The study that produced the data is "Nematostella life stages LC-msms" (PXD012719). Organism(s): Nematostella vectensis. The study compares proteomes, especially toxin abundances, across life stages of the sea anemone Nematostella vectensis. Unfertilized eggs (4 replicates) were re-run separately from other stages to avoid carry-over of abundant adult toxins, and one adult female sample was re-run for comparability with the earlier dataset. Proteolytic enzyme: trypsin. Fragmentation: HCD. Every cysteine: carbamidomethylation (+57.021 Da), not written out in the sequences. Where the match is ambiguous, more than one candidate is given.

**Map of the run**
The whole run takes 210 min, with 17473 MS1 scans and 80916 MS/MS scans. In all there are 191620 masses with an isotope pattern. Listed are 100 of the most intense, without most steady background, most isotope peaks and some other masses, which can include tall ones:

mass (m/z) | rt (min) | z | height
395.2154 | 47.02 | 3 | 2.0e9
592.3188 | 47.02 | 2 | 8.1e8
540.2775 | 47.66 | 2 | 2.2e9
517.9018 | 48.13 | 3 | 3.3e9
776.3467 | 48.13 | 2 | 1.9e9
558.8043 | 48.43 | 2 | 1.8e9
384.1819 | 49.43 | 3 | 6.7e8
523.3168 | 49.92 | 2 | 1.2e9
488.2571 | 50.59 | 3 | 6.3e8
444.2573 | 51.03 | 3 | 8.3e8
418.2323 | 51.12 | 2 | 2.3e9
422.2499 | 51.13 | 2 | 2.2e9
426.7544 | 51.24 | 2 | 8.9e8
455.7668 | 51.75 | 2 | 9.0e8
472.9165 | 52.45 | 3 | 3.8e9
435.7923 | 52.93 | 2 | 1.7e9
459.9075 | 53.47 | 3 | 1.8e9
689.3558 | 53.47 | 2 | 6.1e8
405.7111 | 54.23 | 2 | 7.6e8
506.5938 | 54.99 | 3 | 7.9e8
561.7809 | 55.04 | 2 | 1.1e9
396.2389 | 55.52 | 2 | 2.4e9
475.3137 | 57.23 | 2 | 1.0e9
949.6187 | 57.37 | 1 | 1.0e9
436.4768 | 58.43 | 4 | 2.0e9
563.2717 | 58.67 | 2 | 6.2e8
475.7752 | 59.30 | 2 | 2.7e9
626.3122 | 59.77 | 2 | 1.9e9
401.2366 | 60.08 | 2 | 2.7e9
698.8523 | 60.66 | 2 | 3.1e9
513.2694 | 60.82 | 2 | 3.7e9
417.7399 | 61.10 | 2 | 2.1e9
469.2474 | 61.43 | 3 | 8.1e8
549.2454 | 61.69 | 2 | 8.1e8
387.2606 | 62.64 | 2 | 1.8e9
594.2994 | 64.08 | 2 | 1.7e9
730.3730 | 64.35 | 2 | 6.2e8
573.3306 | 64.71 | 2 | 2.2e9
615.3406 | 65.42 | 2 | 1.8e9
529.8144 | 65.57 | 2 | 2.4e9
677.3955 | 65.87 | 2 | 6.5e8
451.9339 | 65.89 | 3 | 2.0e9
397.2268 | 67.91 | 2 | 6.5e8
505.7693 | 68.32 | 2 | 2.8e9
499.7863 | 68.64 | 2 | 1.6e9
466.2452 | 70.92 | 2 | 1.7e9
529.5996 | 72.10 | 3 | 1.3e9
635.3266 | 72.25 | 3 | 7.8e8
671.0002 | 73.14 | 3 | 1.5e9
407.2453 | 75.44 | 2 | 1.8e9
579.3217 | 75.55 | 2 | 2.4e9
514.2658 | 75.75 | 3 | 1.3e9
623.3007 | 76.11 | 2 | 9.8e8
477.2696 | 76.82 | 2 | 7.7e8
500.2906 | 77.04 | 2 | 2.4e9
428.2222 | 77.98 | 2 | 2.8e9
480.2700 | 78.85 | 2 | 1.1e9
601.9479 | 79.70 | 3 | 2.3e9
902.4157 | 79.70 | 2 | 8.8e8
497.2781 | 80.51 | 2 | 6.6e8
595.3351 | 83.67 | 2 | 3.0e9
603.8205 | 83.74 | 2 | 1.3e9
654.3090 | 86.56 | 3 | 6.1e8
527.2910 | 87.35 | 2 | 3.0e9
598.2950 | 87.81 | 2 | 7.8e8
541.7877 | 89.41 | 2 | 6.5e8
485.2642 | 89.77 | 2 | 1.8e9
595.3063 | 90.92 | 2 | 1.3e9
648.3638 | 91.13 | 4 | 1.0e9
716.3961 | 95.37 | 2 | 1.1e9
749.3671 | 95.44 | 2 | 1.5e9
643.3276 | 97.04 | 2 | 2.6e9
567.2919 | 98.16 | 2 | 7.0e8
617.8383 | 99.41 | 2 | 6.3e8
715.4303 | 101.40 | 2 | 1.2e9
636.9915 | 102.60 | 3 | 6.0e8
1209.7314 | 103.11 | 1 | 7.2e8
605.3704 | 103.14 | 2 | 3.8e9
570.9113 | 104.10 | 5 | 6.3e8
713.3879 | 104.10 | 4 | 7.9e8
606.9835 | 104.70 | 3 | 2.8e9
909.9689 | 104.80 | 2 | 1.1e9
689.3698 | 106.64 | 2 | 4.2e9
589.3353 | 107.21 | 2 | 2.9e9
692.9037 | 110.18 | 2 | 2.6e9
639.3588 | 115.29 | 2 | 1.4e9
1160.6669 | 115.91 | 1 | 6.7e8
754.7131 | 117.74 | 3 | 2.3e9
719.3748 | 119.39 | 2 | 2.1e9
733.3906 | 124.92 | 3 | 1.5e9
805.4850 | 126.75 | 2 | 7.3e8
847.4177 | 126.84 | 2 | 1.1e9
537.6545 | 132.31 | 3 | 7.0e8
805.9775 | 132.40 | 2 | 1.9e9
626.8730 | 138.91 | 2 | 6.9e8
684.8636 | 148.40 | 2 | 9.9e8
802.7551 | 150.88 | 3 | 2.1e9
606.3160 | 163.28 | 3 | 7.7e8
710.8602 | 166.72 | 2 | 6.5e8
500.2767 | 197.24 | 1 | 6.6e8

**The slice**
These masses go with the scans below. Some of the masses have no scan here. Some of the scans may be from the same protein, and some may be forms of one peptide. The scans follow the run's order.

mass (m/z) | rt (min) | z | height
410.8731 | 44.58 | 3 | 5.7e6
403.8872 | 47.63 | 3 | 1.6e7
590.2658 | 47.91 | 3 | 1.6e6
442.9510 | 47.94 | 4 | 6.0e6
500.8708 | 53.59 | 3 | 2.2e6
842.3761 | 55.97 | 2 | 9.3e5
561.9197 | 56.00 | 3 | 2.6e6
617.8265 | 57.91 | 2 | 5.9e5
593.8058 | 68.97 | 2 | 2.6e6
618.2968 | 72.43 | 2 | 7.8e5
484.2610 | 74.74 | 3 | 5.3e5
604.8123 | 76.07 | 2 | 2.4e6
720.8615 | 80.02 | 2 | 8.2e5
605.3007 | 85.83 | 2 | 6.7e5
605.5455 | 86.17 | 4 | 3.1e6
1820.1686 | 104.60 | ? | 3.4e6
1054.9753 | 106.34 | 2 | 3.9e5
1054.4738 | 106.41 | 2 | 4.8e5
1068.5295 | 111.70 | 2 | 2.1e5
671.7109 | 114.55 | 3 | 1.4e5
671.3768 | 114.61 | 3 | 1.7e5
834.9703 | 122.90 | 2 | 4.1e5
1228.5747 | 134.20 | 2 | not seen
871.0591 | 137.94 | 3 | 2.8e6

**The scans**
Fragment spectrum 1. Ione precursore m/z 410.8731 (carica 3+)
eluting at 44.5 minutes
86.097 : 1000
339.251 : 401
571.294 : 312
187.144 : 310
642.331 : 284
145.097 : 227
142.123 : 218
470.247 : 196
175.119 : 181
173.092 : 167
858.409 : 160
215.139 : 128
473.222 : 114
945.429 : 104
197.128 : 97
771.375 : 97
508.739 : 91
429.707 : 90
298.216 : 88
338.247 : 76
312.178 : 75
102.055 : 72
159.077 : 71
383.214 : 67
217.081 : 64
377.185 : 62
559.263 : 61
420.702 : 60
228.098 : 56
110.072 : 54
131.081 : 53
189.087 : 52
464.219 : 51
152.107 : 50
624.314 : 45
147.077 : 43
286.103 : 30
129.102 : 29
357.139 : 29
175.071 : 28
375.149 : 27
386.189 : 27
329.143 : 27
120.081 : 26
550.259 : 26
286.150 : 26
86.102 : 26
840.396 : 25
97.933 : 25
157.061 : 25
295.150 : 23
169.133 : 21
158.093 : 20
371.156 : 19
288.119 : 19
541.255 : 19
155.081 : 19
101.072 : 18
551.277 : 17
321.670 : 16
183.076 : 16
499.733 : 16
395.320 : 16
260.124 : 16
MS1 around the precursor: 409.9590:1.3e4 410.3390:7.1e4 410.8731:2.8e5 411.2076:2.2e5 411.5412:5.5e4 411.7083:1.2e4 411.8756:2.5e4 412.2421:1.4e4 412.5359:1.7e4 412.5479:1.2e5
Annotated peaks:
y1: 175.119
y5 2+: 295.150
b6: 642.331
b6 2+: 321.670
b7: 771.375
b7 2+: 386.189
y1-NH3: 158.093
y2-H2O: 286.150
y5-H2O: 571.294
b6-H2O: 624.314
b7-H2O 2+: 377.185
imm(E): 102.055
imm(H): 110.072
Sequence: TTSSHKEGVER - moderate, 70%

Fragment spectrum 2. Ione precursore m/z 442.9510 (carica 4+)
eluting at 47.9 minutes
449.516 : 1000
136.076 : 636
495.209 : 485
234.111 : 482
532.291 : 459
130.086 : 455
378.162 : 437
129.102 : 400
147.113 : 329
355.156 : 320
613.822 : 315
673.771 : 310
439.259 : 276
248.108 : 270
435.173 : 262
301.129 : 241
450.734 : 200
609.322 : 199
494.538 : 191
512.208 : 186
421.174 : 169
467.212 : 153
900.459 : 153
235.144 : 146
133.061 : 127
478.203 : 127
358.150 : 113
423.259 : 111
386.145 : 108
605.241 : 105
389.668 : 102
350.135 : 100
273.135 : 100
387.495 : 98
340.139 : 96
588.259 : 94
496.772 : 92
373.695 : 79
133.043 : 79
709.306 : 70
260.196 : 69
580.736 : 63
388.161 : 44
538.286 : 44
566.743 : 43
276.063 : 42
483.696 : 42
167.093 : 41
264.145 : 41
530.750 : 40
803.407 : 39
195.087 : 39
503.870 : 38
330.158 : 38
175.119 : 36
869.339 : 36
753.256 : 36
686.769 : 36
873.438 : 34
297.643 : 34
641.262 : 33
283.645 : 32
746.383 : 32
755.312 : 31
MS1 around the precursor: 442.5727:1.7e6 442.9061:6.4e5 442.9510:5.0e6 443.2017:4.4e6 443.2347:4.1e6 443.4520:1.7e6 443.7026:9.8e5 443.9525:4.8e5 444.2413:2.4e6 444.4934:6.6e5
Annotated peaks:
y1: 147.113
y2: 260.196
y3: 423.259
y4: 538.286
y5: 609.322
y6: 746.383
y6 2+: 373.695
y7: 803.407
y8: 900.459
y8 2+: 450.734
y9 2+: 530.750
y10 2+: 588.259
b2: 301.129
b3: 358.150
b4: 495.209
b4 2+: 248.108
b5 2+: 297.643
b6: 709.306
b6 2+: 355.156
b7: 869.339
b7 2+: 435.173
b8 2+: 483.696
b9 2+: 512.208
b10 2+: 580.736
b10 3+: 387.495
b12 2+: 673.771
b12 3+: 449.516
b13 3+: 503.870
y1-H2O: 129.102
y1-NH3: 130.086
b3-H2O: 340.139
a2: 273.135
a3: 330.158
a4: 467.212
int. GH-CO: 167.093
int. GH: 195.087
int. DC: 276.063
int. ADY: 350.135
int. PGHAD: 478.203
imm(C(cam)): 133.043
imm(Y): 136.076
Sequence: HYGHVDCPGHADYIK - very high, 99%

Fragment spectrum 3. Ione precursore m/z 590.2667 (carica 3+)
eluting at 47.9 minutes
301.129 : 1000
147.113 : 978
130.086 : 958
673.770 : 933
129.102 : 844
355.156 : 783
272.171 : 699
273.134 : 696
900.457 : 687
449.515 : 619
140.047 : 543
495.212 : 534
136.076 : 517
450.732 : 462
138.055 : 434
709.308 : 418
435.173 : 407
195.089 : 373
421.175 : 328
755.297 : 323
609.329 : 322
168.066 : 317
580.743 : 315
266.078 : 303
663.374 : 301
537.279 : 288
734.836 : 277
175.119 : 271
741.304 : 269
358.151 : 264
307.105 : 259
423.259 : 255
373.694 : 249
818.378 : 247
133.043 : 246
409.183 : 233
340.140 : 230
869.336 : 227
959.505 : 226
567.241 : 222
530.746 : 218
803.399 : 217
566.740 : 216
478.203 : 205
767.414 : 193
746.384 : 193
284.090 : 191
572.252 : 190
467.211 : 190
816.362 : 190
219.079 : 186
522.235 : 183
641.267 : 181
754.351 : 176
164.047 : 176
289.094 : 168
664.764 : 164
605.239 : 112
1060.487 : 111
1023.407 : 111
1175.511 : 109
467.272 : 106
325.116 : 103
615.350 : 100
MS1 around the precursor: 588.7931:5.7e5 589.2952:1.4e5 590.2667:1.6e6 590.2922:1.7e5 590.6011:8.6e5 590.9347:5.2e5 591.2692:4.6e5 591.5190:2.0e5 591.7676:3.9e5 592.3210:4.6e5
Same neutral mass as scan 2, in a different charge state and at about the same time. The peaks in common include scan 2's y3, y5, y6, y6 2+, y7, y8, y8 2+ and y9 2+.
Annotated peaks:
y1: 147.113
y3: 423.259
y5: 609.329
y6: 746.384
y6 2+: 373.694
y7: 803.399
y8: 900.457
y8 2+: 450.732
y9: 1060.487
y9 2+: 530.746
y10: 1175.511
y13 2+: 734.836
y14 2+: 816.362
b2: 301.129
b3: 358.151
b4: 495.212
b6: 709.308
b6 2+: 355.156
b7: 869.336
b7 2+: 435.173
b9: 1023.407
b10 2+: 580.743
b12 2+: 673.770
b13 2+: 755.297
y1-H2O: 129.102
y1-NH3: 130.086
y9-NH3 2+: 522.235
b3-H2O: 340.140
b12-H2O 2+: 664.764
a2: 273.134
int. GH: 195.089
int. GHVD: 409.183
int. PGHAD: 478.203
int. PGHADY: 641.267
imm(C(cam)): 133.043
imm(Y): 136.076
Sequence: HYGHVDCPGHADYIK - very high, 99%

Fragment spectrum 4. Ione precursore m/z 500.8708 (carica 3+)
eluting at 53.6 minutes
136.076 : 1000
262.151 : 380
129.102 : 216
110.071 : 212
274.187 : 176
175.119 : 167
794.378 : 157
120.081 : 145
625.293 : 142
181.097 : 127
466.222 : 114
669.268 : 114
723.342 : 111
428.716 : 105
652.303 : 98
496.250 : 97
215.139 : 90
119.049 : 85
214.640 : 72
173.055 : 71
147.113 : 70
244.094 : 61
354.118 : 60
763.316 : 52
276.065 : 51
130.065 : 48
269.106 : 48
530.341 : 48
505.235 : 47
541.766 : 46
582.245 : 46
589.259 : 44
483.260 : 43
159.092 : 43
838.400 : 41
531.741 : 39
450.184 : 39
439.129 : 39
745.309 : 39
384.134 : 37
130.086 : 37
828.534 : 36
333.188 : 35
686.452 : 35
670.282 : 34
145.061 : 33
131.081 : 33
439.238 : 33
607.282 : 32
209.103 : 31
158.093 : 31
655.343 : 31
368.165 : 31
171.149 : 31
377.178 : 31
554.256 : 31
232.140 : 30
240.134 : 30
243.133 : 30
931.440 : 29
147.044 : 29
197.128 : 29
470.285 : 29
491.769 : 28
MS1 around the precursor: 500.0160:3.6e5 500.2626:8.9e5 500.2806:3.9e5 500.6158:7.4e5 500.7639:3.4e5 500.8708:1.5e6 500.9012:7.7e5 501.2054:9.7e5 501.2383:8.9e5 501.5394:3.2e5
Annotated peaks:
y1: 175.119
y2: 262.151
y3: 377.178
y4: 505.235
y5: 652.303
y6: 723.342
y7: 794.378
y8: 931.440
y8 2+: 466.222
y9 2+: 531.741
y10 2+: 589.259
y11 2+: 669.268
b3: 439.129
b5 2+: 354.118
y1-NH3: 158.093
int. HA: 209.103
int. QD: 244.094
int. MH: 269.106
int. CD: 276.065
int. DMH: 384.134
imm(H): 110.071
imm(F): 120.081
imm(Y): 136.076
Sequence: YCDMHAAFQDSR - very high, 99%

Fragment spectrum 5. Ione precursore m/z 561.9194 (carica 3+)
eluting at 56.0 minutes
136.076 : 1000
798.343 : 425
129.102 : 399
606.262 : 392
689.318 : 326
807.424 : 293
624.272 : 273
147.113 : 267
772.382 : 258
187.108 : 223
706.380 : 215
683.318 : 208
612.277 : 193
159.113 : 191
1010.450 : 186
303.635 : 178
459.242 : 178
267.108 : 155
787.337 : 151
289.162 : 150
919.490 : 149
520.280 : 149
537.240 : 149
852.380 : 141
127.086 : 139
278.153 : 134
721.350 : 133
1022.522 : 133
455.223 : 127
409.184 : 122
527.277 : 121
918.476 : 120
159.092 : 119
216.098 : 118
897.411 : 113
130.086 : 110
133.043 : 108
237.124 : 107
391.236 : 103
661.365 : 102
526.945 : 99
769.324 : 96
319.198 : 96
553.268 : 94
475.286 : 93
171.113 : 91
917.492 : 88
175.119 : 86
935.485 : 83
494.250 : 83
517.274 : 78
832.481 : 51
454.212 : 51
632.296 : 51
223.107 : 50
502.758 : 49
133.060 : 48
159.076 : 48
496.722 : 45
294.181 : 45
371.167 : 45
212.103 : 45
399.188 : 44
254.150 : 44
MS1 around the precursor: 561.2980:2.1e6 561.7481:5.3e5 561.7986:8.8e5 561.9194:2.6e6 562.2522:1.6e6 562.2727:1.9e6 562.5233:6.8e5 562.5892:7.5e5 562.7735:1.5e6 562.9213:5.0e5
Annotated peaks:
y1: 147.113
y2: 294.181
y3: 454.212
y5: 612.277
y6: 683.318
y7: 798.343
y8: 897.411
b2: 267.108
b4: 409.184
b5: 537.240
b6: 624.272
b7: 787.337
b14 2+: 769.324
y1-H2O: 129.102
y1-NH3: 130.086
b6-H2O: 606.262
b6-H2O 2+: 303.635
int. GT: 159.076
int. QS: 216.098
imm(C(cam)): 133.043
imm(Y): 136.076
Sequence: HEAAQSYVDAGTCFK - very high, 99%

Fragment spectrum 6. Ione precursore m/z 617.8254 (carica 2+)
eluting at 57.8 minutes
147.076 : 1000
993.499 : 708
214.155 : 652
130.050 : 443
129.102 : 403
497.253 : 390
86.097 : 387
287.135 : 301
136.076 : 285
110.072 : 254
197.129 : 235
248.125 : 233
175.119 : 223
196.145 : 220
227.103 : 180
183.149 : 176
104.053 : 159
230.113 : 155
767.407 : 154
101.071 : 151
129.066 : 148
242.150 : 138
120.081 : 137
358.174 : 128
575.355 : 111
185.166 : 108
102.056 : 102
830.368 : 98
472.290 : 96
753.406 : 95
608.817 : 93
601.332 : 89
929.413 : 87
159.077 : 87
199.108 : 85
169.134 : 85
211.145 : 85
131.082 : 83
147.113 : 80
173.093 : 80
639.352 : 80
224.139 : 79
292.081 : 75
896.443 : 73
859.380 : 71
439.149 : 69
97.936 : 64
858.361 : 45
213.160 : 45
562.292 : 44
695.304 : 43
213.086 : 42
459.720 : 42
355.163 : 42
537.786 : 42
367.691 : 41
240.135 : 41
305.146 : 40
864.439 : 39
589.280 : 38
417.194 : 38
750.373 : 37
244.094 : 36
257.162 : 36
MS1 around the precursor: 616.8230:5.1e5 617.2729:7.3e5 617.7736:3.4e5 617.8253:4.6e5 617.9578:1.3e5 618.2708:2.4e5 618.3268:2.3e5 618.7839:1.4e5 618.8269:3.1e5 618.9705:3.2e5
Annotated peaks:
y1: 175.119
y5: 639.352
y6: 767.407
y7: 896.443
y8: 993.499
y8 2+: 497.253
b2: 242.150
y6-NH3: 750.373
b2-H2O: 224.139
a1: 101.071
a2: 214.155
p-H2O 2+: 608.817
int. PEQ: 355.163
imm(L/I): 86.097
imm(E): 102.056
imm(Y): 136.076
Sequence: QIPEQSIYTR - very high, 99%

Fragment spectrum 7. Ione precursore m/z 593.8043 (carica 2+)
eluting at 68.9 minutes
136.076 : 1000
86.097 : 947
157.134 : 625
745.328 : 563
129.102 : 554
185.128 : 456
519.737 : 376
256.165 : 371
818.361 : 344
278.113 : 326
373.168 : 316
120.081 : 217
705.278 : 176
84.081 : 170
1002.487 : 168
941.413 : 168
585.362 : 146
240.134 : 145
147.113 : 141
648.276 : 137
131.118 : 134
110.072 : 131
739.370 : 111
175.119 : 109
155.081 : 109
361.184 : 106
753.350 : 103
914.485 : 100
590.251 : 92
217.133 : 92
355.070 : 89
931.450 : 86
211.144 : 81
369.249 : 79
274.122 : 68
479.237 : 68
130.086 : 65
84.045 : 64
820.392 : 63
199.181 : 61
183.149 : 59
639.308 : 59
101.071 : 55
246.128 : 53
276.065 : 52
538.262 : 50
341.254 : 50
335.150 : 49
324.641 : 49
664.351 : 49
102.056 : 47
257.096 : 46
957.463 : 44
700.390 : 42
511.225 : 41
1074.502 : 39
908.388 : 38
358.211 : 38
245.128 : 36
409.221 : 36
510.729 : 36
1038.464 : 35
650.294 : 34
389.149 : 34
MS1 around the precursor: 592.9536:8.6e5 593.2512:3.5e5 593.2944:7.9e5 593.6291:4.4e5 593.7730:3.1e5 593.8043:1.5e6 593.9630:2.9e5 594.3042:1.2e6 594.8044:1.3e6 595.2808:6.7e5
Annotated peaks:
y1: 175.119
y3: 361.184
y5: 590.251
y6: 705.278
y7: 818.361
y8: 931.450
y9: 1002.487
b2: 185.128
b3: 256.165
b4: 369.249
a2: 157.134
a4: 341.254
imm(E-H2O): 84.045
imm(L/I): 86.097
imm(E): 102.056
Sequence: AIAILDNDGER - very high, 99%

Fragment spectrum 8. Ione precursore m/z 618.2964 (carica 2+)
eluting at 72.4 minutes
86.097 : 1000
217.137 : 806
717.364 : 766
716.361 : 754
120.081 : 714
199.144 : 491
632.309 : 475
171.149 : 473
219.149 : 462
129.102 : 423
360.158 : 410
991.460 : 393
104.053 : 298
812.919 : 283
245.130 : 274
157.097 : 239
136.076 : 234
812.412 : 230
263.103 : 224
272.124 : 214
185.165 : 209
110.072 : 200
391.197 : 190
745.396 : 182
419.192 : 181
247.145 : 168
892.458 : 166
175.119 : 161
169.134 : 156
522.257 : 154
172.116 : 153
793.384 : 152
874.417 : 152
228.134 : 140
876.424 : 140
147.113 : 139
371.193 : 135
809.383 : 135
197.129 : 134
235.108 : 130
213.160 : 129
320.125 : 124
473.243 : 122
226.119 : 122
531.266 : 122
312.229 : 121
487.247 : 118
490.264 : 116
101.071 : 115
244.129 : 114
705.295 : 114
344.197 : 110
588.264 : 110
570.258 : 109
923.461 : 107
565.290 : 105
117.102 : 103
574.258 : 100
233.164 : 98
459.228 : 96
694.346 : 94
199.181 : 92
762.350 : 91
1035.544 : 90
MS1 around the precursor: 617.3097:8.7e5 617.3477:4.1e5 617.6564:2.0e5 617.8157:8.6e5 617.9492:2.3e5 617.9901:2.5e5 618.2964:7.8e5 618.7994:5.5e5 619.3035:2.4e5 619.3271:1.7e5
Annotated peaks:
y1: 175.119
y5: 531.266
y6: 632.309
y7: 745.396
y8: 876.424
y9: 991.460
b2: 245.130
b3: 360.158
a2: 217.137
int. IDML: 473.243
imm(L/I): 86.097
imm(M): 104.053
Sequence: MIDMLTANNGR - very high, 99%

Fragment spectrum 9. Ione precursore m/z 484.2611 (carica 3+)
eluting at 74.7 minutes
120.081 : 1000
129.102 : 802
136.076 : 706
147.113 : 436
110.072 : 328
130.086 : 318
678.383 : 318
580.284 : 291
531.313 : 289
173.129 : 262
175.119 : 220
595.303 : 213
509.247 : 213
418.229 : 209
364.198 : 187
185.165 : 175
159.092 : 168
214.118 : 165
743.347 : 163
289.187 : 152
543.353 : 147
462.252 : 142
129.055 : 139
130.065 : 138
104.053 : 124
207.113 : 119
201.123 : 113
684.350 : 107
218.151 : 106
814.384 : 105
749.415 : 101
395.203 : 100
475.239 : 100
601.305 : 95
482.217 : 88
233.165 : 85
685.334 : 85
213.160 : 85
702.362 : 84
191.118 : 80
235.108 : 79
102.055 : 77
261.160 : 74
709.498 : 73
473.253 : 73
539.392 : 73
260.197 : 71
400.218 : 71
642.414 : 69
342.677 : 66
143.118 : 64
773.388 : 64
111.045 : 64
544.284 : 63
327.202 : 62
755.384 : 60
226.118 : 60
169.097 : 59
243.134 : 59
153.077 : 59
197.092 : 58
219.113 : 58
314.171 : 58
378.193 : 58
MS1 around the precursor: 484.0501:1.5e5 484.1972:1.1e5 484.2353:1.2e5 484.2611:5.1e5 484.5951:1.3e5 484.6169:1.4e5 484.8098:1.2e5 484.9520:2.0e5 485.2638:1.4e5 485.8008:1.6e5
Annotated peaks:
y1: 147.113
y2: 218.151
y3: 289.187
y4: 418.229
y5: 531.313
y6: 678.383
y7: 749.415
b4: 473.253
b5: 544.284
b6: 601.305
b7: 702.362
b8: 773.388
y1-H2O: 129.102
y1-NH3: 130.086
y2-NH3: 201.123
y4-H2O: 400.218
b7-H2O: 684.350
b7-NH3: 685.334
b7-H2O 2+: 342.677
b8-H2O: 755.384
b8-H2O 2+: 378.193
int. LEA: 314.171
imm(E): 102.055
imm(F): 120.081
imm(W): 159.092
Sequence: KWSAAGTAFLEAAK - very high, 99%
Likely co-fragmented peptide: VKVIVVAYANYGR [z=3] - y1 175.119, y3 395.203, y4 509.247, b5 539.392, y5 580.284, b7 709.498, y6 743.347, y7 814.384

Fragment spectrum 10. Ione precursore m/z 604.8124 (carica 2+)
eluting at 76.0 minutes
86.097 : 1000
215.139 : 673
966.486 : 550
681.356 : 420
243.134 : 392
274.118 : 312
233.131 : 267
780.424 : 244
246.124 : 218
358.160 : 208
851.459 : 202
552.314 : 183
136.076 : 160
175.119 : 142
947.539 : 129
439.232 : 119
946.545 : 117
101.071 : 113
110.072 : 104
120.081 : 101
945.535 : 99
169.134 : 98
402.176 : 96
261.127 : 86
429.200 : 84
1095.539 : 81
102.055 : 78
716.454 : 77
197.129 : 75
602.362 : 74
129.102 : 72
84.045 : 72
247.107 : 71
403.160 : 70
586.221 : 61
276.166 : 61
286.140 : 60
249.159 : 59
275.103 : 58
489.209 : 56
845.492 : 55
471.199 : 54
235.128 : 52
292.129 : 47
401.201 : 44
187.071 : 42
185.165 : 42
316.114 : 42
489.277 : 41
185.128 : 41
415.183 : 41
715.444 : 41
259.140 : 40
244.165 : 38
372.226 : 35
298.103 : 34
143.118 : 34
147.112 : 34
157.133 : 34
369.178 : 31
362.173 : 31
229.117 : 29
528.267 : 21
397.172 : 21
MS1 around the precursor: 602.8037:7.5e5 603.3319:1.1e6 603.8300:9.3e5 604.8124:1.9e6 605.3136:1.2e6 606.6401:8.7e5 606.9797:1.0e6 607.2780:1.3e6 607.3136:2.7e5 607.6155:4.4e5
Annotated peaks:
y1: 175.119
y2: 276.166
y3: 439.232
y4: 552.314
y5: 681.356
y6: 780.424
y7: 851.459
y8: 966.486
y9: 1095.539
b2: 243.134
b3: 358.160
b4: 429.200
b5: 528.267
y2-NH3: 259.140
a2: 215.139
a4: 401.201
int. DA: 187.071
int. VE: 229.117
int. DAV: 286.140
int. EDA-H2O: 298.103
int. EDA: 316.114
int. EDAV: 415.183
imm(E-H2O): 84.045
imm(L/I): 86.097
imm(E): 102.055
imm(Y): 136.076
Sequence: LEDAVELYTR - very high, 99%

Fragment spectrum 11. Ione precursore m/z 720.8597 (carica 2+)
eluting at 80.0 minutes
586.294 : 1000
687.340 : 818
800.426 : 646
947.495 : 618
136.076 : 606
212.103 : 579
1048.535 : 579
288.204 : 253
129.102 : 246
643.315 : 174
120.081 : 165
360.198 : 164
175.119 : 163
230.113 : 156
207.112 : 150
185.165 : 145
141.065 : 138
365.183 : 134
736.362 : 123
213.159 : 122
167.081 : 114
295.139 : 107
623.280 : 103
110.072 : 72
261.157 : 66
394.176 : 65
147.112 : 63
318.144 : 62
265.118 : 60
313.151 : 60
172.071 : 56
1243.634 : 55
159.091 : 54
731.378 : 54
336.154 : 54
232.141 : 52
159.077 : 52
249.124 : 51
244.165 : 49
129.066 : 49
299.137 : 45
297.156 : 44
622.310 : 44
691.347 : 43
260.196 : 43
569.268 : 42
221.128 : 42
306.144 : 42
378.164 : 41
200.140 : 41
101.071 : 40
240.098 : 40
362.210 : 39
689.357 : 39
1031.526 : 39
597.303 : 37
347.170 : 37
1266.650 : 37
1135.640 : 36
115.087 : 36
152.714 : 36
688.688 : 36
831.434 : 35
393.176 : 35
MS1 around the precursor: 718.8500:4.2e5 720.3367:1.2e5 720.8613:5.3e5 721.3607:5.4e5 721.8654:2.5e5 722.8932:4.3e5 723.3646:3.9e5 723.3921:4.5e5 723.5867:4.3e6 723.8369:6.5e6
Annotated peaks:
y1: 175.119
y2: 232.141
y3: 360.198
y5: 586.294
y6: 687.340
y7: 800.426
y8: 947.495
y9: 1048.535
b2: 159.077
b3: 230.113
b4: 393.176
y5-NH3: 569.268
y10-H2O 2+: 597.303
b2-H2O: 141.065
b3-H2O: 212.103
b6-H2O: 623.280
b7-H2O: 736.362
a4: 365.183
int. TF-CO: 221.128
int. TF: 249.124
int. FL: 261.157
int. YT: 265.118
int. TAY-H2O: 318.144
int. TAY: 336.154
int. TFL: 362.210
imm(Q): 101.071
imm(F): 120.081
imm(Y): 136.076
Sequence: GTAYTFLTPEQGR - very high, 99%

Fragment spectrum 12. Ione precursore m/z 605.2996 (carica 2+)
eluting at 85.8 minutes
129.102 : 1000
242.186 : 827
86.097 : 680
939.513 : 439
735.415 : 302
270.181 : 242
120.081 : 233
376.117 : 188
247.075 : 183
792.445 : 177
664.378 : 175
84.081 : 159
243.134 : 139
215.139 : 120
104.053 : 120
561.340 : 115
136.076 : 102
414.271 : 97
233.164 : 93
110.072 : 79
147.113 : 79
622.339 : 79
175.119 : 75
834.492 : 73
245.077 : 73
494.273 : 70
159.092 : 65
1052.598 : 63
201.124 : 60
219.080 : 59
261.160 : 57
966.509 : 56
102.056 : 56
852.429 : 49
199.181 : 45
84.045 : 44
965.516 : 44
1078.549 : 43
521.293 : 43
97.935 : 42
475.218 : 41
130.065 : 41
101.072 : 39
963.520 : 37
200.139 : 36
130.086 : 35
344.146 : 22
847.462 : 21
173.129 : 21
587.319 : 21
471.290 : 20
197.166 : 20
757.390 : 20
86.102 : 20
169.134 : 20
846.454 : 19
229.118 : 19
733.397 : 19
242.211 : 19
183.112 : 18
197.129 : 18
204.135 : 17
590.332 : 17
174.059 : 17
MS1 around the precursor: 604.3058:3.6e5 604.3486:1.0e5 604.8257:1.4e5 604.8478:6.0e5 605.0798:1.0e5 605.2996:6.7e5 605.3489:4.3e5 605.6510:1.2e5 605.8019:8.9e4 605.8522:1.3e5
Annotated peaks:
y1: 175.119
y4: 494.273
y6: 664.378
y7: 735.415
y9: 963.520
y10: 1078.549
b2: 247.075
b3: 376.117
y5-NH3: 590.332
a2: 219.080
int. DEV: 344.146
imm(E-H2O): 84.045
imm(L/I): 86.097
imm(E): 102.056
imm(M): 104.053
imm(F): 120.081
Sequence: MDEVAGITAFR - very high, 99%

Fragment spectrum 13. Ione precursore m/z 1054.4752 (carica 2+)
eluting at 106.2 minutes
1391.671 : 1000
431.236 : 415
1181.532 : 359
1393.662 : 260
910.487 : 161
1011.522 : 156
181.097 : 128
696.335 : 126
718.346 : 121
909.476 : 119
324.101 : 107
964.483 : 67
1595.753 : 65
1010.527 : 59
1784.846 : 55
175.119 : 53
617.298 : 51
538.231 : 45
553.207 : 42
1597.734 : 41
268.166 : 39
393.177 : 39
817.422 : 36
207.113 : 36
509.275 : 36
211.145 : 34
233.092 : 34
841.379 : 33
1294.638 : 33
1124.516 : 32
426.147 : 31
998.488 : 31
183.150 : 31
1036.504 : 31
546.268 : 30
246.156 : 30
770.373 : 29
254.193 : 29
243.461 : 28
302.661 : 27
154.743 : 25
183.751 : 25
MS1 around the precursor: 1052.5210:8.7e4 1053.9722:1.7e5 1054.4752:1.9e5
Annotated peaks:
y1: 175.119
y2: 246.156
y4: 431.236
y5: 546.268
y6: 617.298
y7: 718.346
y8: 817.422
y9: 964.483
y10: 1124.516
y11: 1181.532
y13: 1391.671
y13 2+: 696.335
y15: 1595.753
b2: 324.101
int. PI-CO: 183.150
int. PI: 211.145
int. PIG: 268.166
int. STGF: 393.177
Sequence: YCSTGFPIGCFVTADGQAR picked at isotope +1 - very high, 99%

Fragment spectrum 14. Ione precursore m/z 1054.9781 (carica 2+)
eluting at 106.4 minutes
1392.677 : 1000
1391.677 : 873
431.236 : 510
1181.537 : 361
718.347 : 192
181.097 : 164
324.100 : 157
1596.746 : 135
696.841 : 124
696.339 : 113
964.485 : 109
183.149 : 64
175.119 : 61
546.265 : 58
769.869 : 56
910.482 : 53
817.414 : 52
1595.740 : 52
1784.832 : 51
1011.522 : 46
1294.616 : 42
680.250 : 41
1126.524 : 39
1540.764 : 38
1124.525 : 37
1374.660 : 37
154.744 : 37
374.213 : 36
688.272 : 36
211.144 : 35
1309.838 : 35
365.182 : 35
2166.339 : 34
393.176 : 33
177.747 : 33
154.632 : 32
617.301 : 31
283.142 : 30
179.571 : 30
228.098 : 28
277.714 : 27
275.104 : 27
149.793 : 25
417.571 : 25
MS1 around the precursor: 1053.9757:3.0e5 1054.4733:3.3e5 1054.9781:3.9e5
Annotated peaks:
y1: 175.119
y3: 374.213
y4: 431.236
y5: 546.265
y6: 617.301
y7: 718.347
y8: 817.414
y9: 964.485
y10: 1124.525
y11: 1181.537
y12: 1294.616
y13: 1391.677
y13 2+: 696.339
y14 2+: 769.869
b2: 324.100
y13-NH3: 1374.660
int. PI-CO: 183.149
int. PI: 211.144
int. STGF: 393.176
y13 2+ 13C: 696.841
y13 13C: 1392.677
Sequence: YCSTGFPIGCFVTADGQAR picked at isotope +2 - very high, 99%

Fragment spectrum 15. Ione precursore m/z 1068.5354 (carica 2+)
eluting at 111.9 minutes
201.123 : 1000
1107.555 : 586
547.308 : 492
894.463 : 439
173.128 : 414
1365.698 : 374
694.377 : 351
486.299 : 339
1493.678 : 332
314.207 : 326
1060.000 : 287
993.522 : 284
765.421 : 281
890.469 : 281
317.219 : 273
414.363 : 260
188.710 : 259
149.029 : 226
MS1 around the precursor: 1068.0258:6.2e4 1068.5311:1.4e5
Annotated peaks:
y3: 317.219
y5: 547.308
y6: 694.377
y7: 765.421
y8: 894.463
y9: 993.522
y10: 1107.555
b2: 201.123
b3: 314.207
a2: 173.128
Sequence: SLLEAQEEQNVEAFTEAVK picked at isotope +1 - very high, 98%

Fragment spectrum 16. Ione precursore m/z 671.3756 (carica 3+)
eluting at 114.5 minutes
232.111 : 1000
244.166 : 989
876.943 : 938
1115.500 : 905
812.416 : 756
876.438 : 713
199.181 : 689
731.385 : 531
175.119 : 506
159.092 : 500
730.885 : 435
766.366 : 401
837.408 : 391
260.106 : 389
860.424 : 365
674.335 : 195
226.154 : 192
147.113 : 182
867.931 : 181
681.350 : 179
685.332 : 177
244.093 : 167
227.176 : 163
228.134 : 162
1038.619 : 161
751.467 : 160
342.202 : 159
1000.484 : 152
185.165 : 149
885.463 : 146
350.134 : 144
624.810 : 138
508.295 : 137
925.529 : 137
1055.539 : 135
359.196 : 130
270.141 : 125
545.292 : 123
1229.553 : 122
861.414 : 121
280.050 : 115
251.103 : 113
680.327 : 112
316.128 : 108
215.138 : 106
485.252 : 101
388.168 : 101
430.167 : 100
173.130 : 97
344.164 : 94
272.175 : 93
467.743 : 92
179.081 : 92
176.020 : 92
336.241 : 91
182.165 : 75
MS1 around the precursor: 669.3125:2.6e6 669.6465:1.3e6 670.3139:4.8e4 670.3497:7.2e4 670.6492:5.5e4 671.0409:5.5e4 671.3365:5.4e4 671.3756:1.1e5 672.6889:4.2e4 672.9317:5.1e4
Annotated peaks:
y1: 147.113
y2: 244.166
y3: 359.196
y5: 545.292
y6: 674.335
y7: 860.424
b9: 925.529
b10: 1038.619
y2-H2O: 226.154
b3-H2O: 270.141
imm(W): 159.092
Sequence: SSLPKPTLTLIWESVDPK picked at isotope +1 - high, 90%

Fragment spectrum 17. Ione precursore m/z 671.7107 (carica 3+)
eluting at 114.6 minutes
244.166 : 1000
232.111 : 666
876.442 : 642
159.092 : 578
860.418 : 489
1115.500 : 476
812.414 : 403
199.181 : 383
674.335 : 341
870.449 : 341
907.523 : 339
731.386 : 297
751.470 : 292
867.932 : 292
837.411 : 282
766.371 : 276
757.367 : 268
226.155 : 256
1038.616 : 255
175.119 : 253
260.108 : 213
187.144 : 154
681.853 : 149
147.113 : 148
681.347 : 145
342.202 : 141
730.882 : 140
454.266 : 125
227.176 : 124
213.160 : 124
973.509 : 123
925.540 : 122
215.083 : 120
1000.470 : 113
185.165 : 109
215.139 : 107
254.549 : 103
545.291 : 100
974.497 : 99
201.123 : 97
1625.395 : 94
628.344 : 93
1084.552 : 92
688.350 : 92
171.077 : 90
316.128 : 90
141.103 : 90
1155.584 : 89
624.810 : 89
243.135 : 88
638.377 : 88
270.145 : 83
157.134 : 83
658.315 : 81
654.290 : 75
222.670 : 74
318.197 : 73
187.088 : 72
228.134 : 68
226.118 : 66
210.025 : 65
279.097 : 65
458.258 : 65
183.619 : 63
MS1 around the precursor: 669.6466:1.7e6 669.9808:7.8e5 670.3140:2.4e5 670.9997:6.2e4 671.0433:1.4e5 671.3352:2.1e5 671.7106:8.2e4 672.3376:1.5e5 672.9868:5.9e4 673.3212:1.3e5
Annotated peaks:
y1: 147.113
y2: 244.166
y4: 458.258
y5: 545.291
y6: 674.335
y7: 860.418
y8: 973.509
b9: 925.540
b10: 1038.616
y2-H2O: 226.155
b3-H2O: 270.145
b9-H2O: 907.523
b9-H2O 2+: 454.266
imm(W): 159.092
Sequence: SSLPKPTLTLIWESVDPK picked at isotope +2 - high, 90%

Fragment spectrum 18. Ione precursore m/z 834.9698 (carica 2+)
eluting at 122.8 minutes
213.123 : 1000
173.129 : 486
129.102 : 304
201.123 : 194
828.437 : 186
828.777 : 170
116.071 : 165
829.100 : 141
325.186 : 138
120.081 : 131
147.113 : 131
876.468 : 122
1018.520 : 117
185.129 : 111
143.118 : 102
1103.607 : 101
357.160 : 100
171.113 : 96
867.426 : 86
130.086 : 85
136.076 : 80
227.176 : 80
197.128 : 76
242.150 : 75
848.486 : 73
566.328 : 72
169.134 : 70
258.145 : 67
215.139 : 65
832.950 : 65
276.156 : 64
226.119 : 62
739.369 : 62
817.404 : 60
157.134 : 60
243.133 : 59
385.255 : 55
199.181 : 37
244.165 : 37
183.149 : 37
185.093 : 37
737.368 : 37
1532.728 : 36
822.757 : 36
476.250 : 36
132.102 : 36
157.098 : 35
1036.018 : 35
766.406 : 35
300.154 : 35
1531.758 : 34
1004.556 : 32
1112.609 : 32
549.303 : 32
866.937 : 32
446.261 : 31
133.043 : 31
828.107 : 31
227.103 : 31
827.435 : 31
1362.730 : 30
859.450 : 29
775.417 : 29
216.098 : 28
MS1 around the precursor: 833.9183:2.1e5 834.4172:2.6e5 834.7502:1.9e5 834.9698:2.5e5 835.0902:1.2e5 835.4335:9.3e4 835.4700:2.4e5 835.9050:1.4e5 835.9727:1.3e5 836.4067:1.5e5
Annotated peaks:
y1: 132.102
y9: 848.486
y12: 1103.607
b2: 171.113
b3: 242.150
b6: 566.328
b12: 1112.609
b6-NH3: 549.303
a2: 143.118
Sequence: GIAPLNPTGPPPPSLAGL - high, 90%

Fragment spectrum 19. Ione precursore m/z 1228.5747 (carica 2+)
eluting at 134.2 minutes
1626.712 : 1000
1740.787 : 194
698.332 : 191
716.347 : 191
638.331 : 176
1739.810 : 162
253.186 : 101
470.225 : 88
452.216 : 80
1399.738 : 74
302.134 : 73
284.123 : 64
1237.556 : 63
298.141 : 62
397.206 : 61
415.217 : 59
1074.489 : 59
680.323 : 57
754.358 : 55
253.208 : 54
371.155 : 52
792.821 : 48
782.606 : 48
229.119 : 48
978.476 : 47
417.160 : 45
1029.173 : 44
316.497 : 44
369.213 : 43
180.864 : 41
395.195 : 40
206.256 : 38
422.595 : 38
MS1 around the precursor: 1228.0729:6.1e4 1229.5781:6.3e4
Annotated peaks:
y5: 638.331
y9: 1074.489
y10: 1237.556
y13: 1626.712
y14: 1739.810
b2: 229.119
b4: 415.217
b7: 716.347
b3-H2O: 298.141
b4-H2O: 397.206
b7-H2O: 698.332
int. DSV-H2O: 284.123
int. DSV: 302.134
int. DSVD: 417.160
Sequence: LDSVDSVIPYEYSSFDFCLAK picked at isotope +1 - high, 90%

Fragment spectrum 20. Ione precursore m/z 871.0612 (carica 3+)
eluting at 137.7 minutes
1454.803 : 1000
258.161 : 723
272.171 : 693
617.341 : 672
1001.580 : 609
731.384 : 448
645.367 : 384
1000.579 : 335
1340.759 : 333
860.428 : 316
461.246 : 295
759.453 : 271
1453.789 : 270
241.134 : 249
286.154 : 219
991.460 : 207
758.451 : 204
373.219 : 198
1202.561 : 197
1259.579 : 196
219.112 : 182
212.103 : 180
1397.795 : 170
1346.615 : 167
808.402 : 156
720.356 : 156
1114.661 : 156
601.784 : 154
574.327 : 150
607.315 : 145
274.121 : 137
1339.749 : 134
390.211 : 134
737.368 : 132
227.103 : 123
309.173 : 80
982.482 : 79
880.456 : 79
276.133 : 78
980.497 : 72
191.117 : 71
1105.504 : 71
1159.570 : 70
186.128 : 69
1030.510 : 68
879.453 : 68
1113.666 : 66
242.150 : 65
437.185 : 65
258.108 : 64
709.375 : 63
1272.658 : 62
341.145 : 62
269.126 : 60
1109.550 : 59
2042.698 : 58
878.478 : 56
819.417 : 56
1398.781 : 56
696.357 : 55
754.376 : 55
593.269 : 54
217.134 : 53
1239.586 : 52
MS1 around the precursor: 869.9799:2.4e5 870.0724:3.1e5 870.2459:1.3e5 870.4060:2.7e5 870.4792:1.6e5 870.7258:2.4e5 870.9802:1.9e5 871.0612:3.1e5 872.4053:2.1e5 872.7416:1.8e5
Annotated peaks: none made
Sequence: not identified
A peptide near this m/z would explain some peaks: WVGGPEIELIAIATGGR [z=2] - b2 286.154, y4 390.211, y5 461.246, y6 574.327, y7 645.367, y8 758.451, y10 1000.579, y11 1113.666, y13 1339.749

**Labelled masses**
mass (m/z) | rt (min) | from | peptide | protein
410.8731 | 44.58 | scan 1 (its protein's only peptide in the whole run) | TTSSHKEGVER (uncertain) | FAD/NAD(P)-binding domain-containing protein (A7TD00), if the peptide is right (rests on one peptide)
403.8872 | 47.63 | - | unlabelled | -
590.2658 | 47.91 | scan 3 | HYGHVDCPGHADYIK | Elongation factor Tu (A7S8T2)
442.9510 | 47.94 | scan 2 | HYGHVDCPGHADYIK | Elongation factor Tu (A7S8T2)
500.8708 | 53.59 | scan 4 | YCDMHAAFQDSR | Alpha-soluble NSF attachment protein (A7SV93)
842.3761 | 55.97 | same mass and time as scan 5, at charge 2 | HEAAQSYVDAGTCFK | Alpha-soluble NSF attachment protein (A7SV93)
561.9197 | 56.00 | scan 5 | HEAAQSYVDAGTCFK | Alpha-soluble NSF attachment protein (A7SV93)
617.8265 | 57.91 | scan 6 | QIPEQSIYTR | Transmembrane 9 superfamily member (A7SD51)
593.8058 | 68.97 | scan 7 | AIAILDNDGER | Coatomer subunit zeta (A7S1D0)
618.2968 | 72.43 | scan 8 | MIDMLTANNGR | Probable ATP-dependent RNA helicase DDX46 (A7S034)
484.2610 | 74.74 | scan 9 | KWSAAGTAFLEAAK | Alpha-soluble NSF attachment protein (A7SV93)
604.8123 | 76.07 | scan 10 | LEDAVELYTR | Alpha-soluble NSF attachment protein (A7SV93)
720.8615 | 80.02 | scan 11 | GTAYTFLTPEQGR | Probable ATP-dependent RNA helicase DDX46 (A7S034)
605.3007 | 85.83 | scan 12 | MDEVAGITAFR | HotDog ACOT-type domain-containing protein (A7SEP0)
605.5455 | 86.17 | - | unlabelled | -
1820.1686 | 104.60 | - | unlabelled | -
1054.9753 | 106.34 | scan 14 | YCSTGFPIGCFVTADGQAR picked at isotope +2 | Transmembrane 9 superfamily member (A7SD51)
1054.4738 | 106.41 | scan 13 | YCSTGFPIGCFVTADGQAR picked at isotope +1 | Transmembrane 9 superfamily member (A7SD51)
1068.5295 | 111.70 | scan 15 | SLLEAQEEQNVEAFTEAVK picked at isotope +1 | Alpha-soluble NSF attachment protein (A7SV93)
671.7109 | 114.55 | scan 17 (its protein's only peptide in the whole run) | SSLPKPTLTLIWESVDPK picked at isotope +2 | Sorting nexin-8 (A7SXR2) (rests on one peptide)
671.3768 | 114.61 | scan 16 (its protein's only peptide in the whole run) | SSLPKPTLTLIWESVDPK picked at isotope +1 | Sorting nexin-8 (A7SXR2) (rests on one peptide)
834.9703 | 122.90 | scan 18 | GIAPLNPTGPPPPSLAGL | Copine-3 (A7S9X6)
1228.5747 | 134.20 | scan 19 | LDSVDSVIPYEYSSFDFCLAK picked at isotope +1 | Transmembrane 9 superfamily member (A7SD51)
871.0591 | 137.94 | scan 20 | unlabelled | -

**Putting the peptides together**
- Scans 4, 5, 9, 10 and 15: 5 peptides of Alpha-soluble NSF attachment protein (NEMVEDRAFT_v1g174745, A7SV93). These scans cover residues 35-44, 54-67, 77-91, 225-236 and 243-261 of its 291 residues.
- Scans 6, 13, 14 and 19: 3 peptides of Transmembrane 9 superfamily member (NEMVEDRAFT_v1g235286, A7SD51). These scans cover residues 57-77, 165-183 and 503-512 of its 656 residues.
- Scans 8 and 11: 2 peptides of Probable ATP-dependent RNA helicase DDX46 (NEMVEDRAFT_v1g164776, A7S034). These scans cover residues 271-281 and 482-494 of its 794 residues.